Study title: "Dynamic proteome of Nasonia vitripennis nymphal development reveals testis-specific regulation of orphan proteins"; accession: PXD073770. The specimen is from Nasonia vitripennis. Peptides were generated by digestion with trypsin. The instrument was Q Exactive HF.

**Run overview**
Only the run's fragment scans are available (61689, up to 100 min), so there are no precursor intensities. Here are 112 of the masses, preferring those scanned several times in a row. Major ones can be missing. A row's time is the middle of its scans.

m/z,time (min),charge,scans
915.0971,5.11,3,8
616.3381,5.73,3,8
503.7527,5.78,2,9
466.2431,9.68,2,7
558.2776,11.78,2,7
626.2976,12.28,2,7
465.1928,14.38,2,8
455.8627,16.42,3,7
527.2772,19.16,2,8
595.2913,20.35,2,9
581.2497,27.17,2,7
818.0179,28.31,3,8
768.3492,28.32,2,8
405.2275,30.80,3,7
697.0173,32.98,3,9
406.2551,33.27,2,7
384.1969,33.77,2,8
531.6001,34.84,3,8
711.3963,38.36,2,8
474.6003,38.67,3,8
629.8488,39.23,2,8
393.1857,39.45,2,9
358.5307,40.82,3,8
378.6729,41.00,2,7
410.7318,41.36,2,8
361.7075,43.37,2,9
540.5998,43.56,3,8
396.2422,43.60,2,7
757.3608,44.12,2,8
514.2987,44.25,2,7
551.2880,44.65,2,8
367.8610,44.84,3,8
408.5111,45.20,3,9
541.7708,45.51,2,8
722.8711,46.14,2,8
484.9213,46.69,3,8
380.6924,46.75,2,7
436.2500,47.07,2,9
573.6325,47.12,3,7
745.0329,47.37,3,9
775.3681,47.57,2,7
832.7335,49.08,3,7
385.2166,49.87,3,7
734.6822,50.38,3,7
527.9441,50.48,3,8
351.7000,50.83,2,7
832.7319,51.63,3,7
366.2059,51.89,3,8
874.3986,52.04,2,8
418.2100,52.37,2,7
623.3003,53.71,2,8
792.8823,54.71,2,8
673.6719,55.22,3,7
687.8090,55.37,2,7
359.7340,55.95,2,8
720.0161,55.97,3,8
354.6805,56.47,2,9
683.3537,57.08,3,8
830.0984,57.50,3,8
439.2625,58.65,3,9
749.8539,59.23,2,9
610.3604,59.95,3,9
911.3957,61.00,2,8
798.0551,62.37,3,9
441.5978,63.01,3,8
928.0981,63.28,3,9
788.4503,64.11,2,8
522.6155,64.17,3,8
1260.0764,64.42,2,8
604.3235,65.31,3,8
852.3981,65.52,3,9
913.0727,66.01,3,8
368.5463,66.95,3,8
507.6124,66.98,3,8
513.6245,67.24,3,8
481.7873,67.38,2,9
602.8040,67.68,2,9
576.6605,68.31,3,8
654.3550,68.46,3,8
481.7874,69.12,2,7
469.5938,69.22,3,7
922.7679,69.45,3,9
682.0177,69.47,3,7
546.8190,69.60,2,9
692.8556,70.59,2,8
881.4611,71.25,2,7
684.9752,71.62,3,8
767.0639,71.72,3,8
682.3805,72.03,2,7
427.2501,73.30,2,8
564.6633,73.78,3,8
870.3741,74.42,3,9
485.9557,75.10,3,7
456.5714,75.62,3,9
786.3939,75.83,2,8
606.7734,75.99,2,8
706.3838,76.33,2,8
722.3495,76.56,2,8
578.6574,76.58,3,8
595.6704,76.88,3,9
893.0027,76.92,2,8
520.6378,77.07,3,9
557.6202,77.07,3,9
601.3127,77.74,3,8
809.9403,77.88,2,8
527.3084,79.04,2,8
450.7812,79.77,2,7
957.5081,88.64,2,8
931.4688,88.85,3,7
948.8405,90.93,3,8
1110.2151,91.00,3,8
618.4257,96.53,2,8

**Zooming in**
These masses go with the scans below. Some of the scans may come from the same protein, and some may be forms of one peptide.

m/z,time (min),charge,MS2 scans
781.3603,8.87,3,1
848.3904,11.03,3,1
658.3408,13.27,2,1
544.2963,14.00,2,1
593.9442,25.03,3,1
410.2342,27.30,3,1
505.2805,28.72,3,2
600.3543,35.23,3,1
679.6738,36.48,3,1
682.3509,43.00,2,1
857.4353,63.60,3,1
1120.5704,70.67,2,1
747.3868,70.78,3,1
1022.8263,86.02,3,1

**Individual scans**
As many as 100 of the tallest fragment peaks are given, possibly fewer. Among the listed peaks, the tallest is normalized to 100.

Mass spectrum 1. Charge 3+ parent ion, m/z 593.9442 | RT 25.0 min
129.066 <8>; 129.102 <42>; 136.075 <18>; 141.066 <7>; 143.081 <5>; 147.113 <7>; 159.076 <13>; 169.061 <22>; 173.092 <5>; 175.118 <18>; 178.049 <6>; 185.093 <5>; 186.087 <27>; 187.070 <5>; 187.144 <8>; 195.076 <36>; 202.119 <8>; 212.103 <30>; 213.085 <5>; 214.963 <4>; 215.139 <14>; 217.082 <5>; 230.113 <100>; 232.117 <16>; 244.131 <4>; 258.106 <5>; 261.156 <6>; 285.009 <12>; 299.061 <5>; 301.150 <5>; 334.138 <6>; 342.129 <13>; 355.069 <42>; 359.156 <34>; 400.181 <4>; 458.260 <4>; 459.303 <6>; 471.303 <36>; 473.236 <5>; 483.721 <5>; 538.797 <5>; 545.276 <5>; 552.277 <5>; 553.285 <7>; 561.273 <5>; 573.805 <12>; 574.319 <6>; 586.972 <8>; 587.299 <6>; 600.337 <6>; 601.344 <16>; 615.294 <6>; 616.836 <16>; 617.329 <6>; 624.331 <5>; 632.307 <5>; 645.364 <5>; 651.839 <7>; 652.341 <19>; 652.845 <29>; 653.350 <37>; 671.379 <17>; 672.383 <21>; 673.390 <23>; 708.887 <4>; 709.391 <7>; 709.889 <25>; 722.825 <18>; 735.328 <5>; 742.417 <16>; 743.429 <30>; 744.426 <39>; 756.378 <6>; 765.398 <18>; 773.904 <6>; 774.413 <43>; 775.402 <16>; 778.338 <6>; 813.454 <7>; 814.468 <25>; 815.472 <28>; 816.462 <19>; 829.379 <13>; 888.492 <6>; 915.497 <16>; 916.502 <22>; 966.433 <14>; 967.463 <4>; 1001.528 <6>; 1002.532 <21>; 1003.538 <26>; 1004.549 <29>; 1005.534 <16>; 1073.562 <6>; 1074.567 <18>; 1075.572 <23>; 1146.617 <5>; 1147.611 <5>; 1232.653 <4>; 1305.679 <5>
Rank 1: unknown

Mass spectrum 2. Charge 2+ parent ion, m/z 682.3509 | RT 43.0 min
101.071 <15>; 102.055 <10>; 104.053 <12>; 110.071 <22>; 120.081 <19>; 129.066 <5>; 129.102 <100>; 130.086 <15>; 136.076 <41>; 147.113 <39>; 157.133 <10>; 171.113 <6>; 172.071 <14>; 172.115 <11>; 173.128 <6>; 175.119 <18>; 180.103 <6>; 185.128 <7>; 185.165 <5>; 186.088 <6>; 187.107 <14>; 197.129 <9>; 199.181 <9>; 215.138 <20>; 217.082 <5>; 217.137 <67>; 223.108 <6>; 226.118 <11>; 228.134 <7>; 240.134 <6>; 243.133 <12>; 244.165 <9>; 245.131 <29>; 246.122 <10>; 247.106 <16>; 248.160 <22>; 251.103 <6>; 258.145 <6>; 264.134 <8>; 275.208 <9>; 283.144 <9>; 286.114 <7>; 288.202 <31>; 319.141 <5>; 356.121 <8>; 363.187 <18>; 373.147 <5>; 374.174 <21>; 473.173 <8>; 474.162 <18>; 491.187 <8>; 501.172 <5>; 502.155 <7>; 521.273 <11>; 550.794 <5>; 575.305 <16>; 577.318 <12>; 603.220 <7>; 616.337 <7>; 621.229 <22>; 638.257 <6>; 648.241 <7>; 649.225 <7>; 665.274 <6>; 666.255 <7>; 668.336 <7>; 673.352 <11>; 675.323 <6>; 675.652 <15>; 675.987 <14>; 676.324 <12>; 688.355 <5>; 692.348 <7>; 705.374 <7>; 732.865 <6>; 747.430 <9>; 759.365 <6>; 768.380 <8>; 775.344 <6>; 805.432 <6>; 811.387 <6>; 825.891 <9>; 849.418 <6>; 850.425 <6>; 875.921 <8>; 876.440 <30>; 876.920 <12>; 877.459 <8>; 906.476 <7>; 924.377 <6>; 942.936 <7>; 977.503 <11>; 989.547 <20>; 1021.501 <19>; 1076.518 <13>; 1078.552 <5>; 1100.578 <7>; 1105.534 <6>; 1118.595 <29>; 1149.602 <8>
Rank 1: DVKDTIDTIDTK - 99%
Ions assigned:
129.10 → y(1)-18
130.09 → y(1)-17
147.11 → y(1)
187.11 → a(2)
248.16 → y(2)
363.19 → y(3)
575.31 → y(10)^2
577.32 → y(5)
673.35 → prec-18^2
675.32 → y(6)-17
692.35 → y(6)
805.43 → y(7)
906.48 → y(8)
1021.50 → y(9)
1149.60 → y(10)

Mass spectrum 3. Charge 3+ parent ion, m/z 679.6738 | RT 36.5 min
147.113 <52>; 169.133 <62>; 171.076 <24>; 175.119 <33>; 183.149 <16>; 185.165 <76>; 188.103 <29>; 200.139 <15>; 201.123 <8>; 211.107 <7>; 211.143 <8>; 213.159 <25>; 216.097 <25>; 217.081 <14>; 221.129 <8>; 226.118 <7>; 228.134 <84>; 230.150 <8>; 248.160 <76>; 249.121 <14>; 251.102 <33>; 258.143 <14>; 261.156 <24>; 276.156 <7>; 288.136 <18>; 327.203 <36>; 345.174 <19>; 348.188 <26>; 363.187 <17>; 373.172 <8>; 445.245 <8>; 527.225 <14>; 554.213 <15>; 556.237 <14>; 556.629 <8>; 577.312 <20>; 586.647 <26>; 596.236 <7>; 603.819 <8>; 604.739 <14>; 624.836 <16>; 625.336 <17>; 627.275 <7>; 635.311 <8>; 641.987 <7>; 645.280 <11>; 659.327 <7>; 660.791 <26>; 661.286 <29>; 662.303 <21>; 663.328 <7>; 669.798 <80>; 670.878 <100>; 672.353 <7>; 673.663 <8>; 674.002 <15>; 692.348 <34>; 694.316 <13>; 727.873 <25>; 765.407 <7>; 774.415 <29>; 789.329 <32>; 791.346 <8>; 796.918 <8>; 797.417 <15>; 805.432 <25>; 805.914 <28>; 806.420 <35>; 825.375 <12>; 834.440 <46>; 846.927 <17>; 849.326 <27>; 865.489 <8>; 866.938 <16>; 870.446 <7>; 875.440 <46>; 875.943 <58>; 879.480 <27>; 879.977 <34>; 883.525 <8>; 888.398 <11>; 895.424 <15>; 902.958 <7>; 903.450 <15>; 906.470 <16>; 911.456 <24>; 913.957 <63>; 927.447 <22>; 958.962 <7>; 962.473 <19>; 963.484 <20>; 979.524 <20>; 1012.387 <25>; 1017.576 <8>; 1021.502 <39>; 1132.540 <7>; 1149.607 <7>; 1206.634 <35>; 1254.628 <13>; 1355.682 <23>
Against scan 2, the neutral mass is about 673.31 Da heavier. The peaks in common include that scan's y(2), y(3), y(5), y(6), y(7), y(8), y(9) and y(10).
Rank 1: NTNDTKDVKDTIDTIDTK - 99%
Ions assigned:
147.11 → y(1)
188.10 → a(2)
216.10 → b(2)
230.15 → y(2)-18
248.16 → y(2)
345.17 → y(3)-18
363.19 → y(3)
577.31 → y(5)
624.84 → y(11)^2
625.34 → y(11)^2 isotope
673.66 → prec-18^3
674.00 → prec-17^3
692.35 → y(6)
789.33 → b(7)
796.92 → y(14)^2
797.42 → y(14)^2 isotope
805.43 → y(7)
888.40 → b(8)
895.42 → b(16)^2
906.47 → y(8)
911.46 → y(16)^2
1021.50 → y(9)
1149.61 → y(10)

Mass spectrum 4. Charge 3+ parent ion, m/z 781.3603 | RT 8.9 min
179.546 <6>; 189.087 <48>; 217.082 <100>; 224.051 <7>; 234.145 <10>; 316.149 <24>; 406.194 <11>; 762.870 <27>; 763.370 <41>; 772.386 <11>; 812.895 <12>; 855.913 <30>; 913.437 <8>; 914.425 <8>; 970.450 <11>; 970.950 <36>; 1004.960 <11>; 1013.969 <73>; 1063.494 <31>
Rank 1: SEVSNDSVTSNSSNASNKKGDSK - 90%
Ions assigned:
189.09 → a(2)
217.08 → b(2)
234.15 → y(2)
316.15 → b(3)
406.19 → y(4)
762.87 → y(15)^2
763.37 → y(15)^2 isotope
855.91 → y(17)^2
913.44 → y(18)^2
970.45 → y(19)^2
1004.96 → y(20)-18^2
1013.97 → y(20)^2
1063.49 → y(21)^2

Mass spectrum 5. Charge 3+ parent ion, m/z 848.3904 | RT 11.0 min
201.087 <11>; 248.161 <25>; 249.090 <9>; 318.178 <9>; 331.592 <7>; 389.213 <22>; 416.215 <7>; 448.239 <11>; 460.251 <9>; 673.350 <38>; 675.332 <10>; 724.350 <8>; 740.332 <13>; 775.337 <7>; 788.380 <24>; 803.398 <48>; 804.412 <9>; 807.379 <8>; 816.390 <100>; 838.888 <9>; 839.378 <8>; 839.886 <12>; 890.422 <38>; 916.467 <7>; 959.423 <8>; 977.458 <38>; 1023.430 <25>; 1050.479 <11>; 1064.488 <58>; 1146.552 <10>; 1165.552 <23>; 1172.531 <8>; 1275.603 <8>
Rank 1: AESGVSSKETSGGSNTSSSGANTAAGNK - 90%
Ions assigned:
201.09 → b(2)
318.18 → y(3)
389.21 → y(4)
460.25 → y(5)
675.33 → y(7)
740.33 → b(16)^2
775.34 → b(17)-17^2
803.40 → y(9)
890.42 → y(10)
959.42 → b(10)-17
977.46 → y(11)
1050.48 → y(23)^2
1064.49 → y(12)
1165.55 → y(13)

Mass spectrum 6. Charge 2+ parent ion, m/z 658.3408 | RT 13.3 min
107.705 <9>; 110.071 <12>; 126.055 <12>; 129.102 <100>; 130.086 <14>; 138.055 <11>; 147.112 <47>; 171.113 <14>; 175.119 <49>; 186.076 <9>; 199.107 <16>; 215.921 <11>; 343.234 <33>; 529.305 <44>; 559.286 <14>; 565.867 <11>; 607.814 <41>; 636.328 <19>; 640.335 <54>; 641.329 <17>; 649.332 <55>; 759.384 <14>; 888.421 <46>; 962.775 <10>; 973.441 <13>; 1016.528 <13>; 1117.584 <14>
Rank 1: TPTKEEEASPVK - 99%
Ions assigned:
129.10 → y(1)-18
130.09 → y(1)-17
147.11 → y(1)
171.11 → a(2)
199.11 → b(2)
343.23 → y(3)
559.29 → y(10)^2
607.81 → y(11)^2
649.33 → prec-18^2
759.38 → y(7)
888.42 → y(8)
973.44 → b(9)
1016.53 → y(9)
1117.58 → y(10)

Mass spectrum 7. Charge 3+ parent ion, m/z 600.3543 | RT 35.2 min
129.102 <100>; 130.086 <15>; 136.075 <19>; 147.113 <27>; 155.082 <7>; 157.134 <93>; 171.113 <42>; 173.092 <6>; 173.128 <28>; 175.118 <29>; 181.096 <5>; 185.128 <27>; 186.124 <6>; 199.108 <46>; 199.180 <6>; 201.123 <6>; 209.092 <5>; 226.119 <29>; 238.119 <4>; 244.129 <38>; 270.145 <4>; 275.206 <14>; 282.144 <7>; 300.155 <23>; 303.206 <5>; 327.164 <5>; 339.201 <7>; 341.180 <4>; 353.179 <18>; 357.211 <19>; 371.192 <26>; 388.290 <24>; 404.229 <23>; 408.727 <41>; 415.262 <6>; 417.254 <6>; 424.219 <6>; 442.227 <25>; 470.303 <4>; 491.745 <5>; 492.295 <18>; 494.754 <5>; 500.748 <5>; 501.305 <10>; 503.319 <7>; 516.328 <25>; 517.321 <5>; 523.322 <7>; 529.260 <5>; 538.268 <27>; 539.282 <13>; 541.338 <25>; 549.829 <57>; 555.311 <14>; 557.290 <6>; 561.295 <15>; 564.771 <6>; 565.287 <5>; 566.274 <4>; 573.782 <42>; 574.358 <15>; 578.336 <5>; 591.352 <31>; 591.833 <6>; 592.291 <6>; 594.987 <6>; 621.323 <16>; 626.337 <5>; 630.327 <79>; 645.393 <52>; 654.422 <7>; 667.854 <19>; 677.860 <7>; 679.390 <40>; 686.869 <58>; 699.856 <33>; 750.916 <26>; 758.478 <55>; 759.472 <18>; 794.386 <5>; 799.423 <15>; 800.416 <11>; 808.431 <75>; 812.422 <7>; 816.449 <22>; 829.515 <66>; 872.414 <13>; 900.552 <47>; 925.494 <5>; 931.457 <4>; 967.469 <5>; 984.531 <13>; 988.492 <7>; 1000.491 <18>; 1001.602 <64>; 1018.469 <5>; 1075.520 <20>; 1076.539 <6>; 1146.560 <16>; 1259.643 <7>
Rank 1: no confident match
Seems to contain ions of: AIDKLLASGDHYVNKR [z=3] - y(1) 175.12, b(2) 185.13, b(3) 300.16, y(3) 417.25, y(4) 516.33, b(5) 541.34, b(6) 654.42, y(5) 679.39, y(6) 816.45, b(10) 984.53, y(8) 988.49, y(10) 1146.56, y(11) 1259.64

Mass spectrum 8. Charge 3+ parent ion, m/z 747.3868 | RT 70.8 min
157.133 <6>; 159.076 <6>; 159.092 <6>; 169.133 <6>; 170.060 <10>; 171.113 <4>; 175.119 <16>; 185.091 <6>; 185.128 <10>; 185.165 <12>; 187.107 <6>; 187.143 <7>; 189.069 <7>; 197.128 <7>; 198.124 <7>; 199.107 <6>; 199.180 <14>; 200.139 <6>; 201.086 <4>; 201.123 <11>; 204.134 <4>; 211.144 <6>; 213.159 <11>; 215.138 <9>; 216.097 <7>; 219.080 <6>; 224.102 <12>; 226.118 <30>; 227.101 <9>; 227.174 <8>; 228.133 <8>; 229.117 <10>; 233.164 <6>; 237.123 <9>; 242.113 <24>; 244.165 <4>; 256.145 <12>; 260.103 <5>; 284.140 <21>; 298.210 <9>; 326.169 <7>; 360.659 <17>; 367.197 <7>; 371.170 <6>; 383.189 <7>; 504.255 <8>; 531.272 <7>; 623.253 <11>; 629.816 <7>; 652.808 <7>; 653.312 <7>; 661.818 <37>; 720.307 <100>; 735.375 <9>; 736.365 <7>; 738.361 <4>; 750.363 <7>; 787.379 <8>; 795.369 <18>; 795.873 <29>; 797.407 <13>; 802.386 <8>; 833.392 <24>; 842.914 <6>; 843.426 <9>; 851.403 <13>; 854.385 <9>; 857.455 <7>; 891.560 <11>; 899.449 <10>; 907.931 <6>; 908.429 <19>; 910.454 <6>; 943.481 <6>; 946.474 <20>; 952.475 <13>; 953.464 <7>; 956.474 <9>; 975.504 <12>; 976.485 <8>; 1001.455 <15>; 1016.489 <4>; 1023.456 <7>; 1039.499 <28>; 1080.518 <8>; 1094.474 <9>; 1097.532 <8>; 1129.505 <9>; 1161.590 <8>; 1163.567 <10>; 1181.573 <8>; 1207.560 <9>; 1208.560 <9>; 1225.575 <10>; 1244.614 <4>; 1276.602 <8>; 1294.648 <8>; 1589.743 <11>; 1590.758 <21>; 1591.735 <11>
Rank 1: ALIAEGQNPGETLIIPSGGSC(cam)R - 90%
Ions assigned:
157.13 → a(2)
175.12 → y(1)
185.13 → b(2)
224.10 → internal PSG-18
242.11 → internal PSG
260.10 → y(5)-17^2
298.21 → b(3)
360.66 → y(7)^2
623.25 → y(6)
720.31 → y(7)
797.41 → b(8)
833.39 → y(8)
843.43 → y(16)^2
946.47 → y(9)
1080.52 → b(11)
1163.57 → b(12)-18
1181.57 → b(12)
1294.65 → b(13)

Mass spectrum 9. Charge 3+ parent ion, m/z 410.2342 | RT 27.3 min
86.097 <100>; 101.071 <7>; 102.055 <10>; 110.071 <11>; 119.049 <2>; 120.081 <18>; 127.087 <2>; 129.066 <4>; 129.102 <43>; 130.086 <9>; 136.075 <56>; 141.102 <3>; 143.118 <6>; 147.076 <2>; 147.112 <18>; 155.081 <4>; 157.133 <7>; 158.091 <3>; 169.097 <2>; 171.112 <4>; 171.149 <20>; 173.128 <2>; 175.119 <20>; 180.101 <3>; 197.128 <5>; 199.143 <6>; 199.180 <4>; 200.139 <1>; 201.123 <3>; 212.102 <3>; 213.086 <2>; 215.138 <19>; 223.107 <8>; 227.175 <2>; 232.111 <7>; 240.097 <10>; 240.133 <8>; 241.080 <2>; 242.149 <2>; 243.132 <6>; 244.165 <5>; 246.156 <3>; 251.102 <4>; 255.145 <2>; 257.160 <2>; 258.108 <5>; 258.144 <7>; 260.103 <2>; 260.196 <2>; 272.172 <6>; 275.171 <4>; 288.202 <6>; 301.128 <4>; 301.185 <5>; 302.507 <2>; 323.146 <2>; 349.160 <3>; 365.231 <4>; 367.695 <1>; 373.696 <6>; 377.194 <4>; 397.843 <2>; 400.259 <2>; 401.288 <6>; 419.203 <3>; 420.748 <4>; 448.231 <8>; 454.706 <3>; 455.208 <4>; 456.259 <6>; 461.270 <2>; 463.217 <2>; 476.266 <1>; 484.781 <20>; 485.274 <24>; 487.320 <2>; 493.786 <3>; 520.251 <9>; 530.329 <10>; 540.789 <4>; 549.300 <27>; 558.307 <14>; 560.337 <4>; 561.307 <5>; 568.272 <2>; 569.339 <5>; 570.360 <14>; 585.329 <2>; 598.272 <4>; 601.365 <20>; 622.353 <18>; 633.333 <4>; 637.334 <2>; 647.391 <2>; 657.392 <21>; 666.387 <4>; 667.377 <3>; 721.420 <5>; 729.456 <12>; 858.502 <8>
Rank 1: IEQEKAELLR - 99%
Ions assigned:
86.10 → immonium L/I
101.07 → immonium Q
102.06 → immonium E
158.09 → y(1)-17
175.12 → y(1)
215.14 → a(2)
243.13 → b(2)
257.16 → y(4)-17^2
288.20 → y(2)
301.19 → y(5)^2
365.23 → y(6)^2
401.29 → y(3)
420.75 → y(7)-18^2
484.78 → y(8)-18^2
485.27 → y(8)-17^2
493.79 → y(8)^2
530.33 → y(4)
549.30 → y(9)-18^2
558.31 → y(9)^2
601.37 → y(5)
729.46 → y(6)
858.50 → y(7)

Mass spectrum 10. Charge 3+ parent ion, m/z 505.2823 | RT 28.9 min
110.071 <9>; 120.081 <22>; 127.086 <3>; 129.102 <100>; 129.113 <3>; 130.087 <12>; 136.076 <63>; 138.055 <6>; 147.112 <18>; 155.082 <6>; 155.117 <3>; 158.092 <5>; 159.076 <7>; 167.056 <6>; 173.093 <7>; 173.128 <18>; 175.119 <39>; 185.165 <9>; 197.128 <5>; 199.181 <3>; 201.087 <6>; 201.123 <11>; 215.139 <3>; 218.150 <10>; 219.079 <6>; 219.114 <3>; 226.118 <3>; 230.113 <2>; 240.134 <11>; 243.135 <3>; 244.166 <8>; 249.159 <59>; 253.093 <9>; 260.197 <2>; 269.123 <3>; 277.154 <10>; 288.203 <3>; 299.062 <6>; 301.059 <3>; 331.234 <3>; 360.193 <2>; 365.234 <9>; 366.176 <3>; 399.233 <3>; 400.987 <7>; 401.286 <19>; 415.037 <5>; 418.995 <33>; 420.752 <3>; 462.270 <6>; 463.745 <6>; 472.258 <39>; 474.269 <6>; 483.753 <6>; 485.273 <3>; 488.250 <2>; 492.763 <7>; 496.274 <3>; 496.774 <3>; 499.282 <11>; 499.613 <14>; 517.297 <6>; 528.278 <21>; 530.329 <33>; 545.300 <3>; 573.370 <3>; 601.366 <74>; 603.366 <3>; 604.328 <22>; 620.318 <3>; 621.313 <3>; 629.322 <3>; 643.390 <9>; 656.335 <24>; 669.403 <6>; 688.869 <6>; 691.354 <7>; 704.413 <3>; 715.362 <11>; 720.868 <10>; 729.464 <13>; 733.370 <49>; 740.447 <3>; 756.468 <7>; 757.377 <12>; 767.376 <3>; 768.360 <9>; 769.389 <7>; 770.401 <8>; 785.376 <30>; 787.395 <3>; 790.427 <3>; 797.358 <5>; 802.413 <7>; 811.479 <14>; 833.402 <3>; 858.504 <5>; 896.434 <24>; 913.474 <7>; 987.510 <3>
Relative to scan 9, this peptide measures about 285.14 Da heavier. Shared peaks include that scan's y(1), y(2), y(3), y(4), y(5), y(6), y(6)^2 and y(7). Moved by the same mass: scan 9's b(2) to 528.28 (b(4) here).
Rank 1: ERIEQEKAELLR - 99%
Ions assigned:
129.11 → immonium R
158.09 → y(1)-17
175.12 → y(1)
269.12 → b(2)-17
288.20 → y(2)
365.23 → y(6)^2
399.23 → b(3)
401.29 → y(3)
420.75 → y(7)-18^2
462.27 → y(11)^3
483.75 → b(8)-18^2
485.27 → y(8)-17^2
492.76 → b(8)^2
499.28 → prec-18^3
499.61 → prec-18^3 isotope
528.28 → b(4)
530.33 → y(4)
601.37 → y(5)
656.34 → b(5)
729.46 → y(6)
785.38 → b(6)
858.50 → y(7)
913.47 → b(7)

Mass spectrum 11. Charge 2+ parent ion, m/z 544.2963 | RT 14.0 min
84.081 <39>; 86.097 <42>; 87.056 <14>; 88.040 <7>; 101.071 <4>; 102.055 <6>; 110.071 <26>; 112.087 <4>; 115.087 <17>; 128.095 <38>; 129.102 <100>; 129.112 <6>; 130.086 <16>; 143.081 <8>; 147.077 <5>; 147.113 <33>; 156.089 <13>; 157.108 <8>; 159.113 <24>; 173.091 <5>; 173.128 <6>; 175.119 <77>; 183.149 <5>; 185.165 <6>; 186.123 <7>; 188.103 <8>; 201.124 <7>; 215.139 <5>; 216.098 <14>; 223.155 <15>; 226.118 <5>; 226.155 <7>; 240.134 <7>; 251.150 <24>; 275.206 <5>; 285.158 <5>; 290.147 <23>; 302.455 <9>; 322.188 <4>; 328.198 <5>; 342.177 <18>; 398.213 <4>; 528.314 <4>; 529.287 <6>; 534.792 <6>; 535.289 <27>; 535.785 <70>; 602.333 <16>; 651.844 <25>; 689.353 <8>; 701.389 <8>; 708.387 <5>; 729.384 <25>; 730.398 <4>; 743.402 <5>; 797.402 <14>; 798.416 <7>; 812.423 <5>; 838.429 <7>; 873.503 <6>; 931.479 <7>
Rank 1: RIESSGVPSR - 85%
Ions assigned:
86.10 → immonium L/I
102.06 → immonium E
112.09 → immonium R-17
129.11 → a(1)
157.11 → y(1)-18
175.12 → y(1)
342.18 → y(3)-17
535.29 → prec-18^2
535.79 → prec-17^2
689.35 → y(7)
701.39 → a(7)
729.38 → b(7)
931.48 → y(9)

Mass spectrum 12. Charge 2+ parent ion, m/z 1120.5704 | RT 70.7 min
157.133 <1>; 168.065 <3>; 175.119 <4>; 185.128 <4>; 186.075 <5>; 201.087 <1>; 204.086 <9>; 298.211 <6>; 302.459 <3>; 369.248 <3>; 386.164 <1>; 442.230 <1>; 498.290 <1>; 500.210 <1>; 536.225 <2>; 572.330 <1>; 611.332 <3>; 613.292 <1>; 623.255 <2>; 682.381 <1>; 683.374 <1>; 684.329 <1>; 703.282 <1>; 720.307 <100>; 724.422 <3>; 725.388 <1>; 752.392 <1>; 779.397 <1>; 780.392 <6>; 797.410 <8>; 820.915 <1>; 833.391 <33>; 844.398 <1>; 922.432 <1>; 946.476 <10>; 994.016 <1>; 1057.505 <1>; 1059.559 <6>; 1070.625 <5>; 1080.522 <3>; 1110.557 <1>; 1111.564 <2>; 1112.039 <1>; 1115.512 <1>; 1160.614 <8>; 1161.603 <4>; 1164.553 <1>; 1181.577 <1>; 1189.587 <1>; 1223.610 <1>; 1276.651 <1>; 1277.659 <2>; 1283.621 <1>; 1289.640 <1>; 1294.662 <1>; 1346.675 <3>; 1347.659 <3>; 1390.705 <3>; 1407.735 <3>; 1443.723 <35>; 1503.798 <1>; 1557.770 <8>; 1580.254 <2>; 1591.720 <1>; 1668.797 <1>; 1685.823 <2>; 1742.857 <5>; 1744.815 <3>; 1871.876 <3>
Same neutral mass as scan 8, at another charge and at about the same time. The peaks in common include that scan's b(11), b(12), b(13), y(1), y(6), y(7), y(8) and y(9).
Rank 1: ALIAEGQNPGETLIIPSGGSC(cam)R - 99%
Ions assigned:
157.13 → a(2)
175.12 → y(1)
185.13 → b(2)
201.09 → internal AE
298.21 → b(3)
369.25 → b(4)
386.16 → internal AEGQ
498.29 → b(5)
536.23 → y(5)
623.26 → y(6)
683.37 → b(7)
703.28 → y(7)-17
720.31 → y(7)
779.40 → y(15)^2
780.39 → b(8)-17
797.41 → b(8)
833.39 → y(8)
946.48 → y(9)
1059.56 → y(10)
1080.52 → b(11)
1111.56 → prec-18^2
1112.04 → prec-17^2
1160.61 → y(11)
1164.55 → b(12)-17
1181.58 → b(12)
1276.65 → b(13)-18
1289.64 → y(12)
1294.66 → b(13)
1346.68 → y(13)
1390.71 → b(14)-17
1407.74 → b(14)
1443.72 → y(14)
1503.80 → b(15)-17
1557.77 → y(15)
1668.80 → y(16)-17
1685.82 → y(16)
1742.86 → y(17)
1871.88 → y(18)

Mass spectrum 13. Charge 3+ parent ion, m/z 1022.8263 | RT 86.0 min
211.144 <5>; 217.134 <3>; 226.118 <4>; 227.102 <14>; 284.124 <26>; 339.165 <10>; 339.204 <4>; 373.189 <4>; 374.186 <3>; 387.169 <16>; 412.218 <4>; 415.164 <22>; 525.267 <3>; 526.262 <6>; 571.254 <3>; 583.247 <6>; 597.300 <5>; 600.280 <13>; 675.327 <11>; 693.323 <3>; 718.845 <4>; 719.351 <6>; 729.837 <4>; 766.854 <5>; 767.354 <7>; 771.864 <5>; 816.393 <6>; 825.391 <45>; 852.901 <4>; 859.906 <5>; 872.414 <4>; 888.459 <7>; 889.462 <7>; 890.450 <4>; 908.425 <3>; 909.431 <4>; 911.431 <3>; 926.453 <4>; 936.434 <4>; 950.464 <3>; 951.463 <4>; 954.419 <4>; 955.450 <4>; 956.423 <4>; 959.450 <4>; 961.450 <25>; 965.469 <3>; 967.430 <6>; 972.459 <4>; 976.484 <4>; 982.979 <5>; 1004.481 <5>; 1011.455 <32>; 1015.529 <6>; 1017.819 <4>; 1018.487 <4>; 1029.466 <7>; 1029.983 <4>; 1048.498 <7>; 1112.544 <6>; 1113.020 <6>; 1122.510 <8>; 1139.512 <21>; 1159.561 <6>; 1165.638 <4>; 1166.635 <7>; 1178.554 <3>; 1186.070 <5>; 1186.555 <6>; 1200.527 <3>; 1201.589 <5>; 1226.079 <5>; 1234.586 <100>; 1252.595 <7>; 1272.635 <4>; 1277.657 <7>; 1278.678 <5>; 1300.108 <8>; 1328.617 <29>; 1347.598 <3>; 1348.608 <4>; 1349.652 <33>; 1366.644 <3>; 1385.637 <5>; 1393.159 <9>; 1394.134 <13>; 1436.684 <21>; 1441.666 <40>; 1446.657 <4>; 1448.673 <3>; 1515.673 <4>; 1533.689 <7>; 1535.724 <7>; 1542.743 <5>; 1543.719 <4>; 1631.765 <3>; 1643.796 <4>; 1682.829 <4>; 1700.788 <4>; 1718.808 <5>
Rank 1: no confident match

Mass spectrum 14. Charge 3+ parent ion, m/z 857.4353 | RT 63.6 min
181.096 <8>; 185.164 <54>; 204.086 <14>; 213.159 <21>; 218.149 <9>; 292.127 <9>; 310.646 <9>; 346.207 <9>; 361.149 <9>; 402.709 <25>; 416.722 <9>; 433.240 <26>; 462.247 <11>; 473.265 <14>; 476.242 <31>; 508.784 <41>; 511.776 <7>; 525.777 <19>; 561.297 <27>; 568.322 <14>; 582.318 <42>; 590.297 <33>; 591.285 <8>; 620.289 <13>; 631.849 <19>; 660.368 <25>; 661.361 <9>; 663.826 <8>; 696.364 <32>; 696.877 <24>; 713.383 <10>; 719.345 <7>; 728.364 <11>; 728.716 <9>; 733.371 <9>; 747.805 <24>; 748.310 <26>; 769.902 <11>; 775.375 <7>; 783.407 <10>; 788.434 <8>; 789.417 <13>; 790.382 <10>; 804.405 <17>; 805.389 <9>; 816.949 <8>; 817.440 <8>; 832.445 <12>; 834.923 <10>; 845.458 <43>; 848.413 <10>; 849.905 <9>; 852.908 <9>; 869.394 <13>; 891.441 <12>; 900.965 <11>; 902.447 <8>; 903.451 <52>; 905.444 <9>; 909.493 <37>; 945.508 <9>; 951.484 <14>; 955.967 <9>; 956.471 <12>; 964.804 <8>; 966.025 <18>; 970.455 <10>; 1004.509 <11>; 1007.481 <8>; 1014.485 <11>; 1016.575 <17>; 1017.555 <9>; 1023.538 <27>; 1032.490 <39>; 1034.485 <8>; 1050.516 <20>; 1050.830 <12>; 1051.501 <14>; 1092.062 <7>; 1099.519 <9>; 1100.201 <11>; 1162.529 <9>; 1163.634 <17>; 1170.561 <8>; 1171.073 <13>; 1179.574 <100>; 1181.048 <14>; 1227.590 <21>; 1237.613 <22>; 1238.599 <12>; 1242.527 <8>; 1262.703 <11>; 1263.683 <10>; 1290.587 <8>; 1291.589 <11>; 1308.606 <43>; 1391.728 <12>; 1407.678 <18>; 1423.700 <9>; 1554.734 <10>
Rank 1: LVPNRHDIAFVEFENEVQSGAAK - 99%
Ions assigned:
185.16 → a(2)
213.16 → b(2)
218.15 → y(2)
346.21 → y(4)
416.72 → b(7)^2
433.24 → y(5)
473.27 → b(8)^2
508.78 → b(9)^2
561.30 → y(6)
582.32 → b(10)^2
590.30 → y(11)^2
620.29 → internal PNRHD
631.85 → b(11)^2
660.37 → y(7)
696.36 → b(12)^2
733.37 → internal PNRHDI
769.90 → b(13)^2
789.42 → y(8)
804.41 → y(15)-18^2
832.45 → b(7)
891.44 → b(15)^2
903.45 → y(9)
945.51 → b(8)
955.97 → b(16)^2
956.47 → b(16)^2 isotope
1014.49 → y(10)-18
1016.58 → b(9)
1032.49 → y(10)
1162.53 → y(11)-17
1163.63 → b(10)
1170.56 → y(21)-18^2
1171.07 → y(21)-17^2
1179.57 → y(11)
1262.70 → b(11)
1290.59 → y(12)-18
1291.59 → y(12)-17
1308.61 → y(12)
1391.73 → b(12)
1407.68 → y(13)
1554.73 → y(14)

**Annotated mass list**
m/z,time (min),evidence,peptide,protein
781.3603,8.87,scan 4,SEVSNDSVTSNSSNASNKKGDSK,SAFB-like transcription modulator (A0A7M7Q293)
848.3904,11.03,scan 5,AESGVSSKETSGGSNTSSSGANTAAGNK,SAFB-like transcription modulator (A0A7M7Q293)
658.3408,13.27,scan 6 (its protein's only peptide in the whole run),TPTKEEEASPVK,Uncharacterized protein (A0A7M7LMH3) (rests on one peptide)
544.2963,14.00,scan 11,RIESSGVPSR,SAFB-like transcription modulator (A0A7M7Q293)
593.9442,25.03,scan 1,unknown,-
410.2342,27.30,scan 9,IEQEKAELLR,SAFB-like transcription modulator (A0A7M7Q293)
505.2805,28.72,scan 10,ERIEQEKAELLR,SAFB-like transcription modulator (A0A7M7Q293)
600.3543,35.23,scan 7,unknown,-
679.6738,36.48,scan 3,NTNDTKDVKDTIDTIDTK,SAFB-like transcription modulator (A0A7M7Q293)
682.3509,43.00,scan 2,DVKDTIDTIDTK,SAFB-like transcription modulator (A0A7M7Q293)
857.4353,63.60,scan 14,LVPNRHDIAFVEFENEVQSGAAK,RRM domain-containing protein (A0A7M7R079)
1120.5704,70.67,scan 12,ALIAEGQNPGETLIIPSGGSC(cam)R,SAFB-like transcription modulator (A0A7M7Q293)
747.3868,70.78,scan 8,ALIAEGQNPGETLIIPSGGSC(cam)R,SAFB-like transcription modulator (A0A7M7Q293)
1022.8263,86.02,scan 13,unknown,-

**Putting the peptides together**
- Scans 2, 3, 4, 5, 8, 9, 10, 11 and 12: 8 peptides of SAFB-like transcription modulator (A0A7M7Q293). These scans cover residues 42-63, 100-117, 295-317, 322-349, 646-657 and 748-757 of its 961 residues.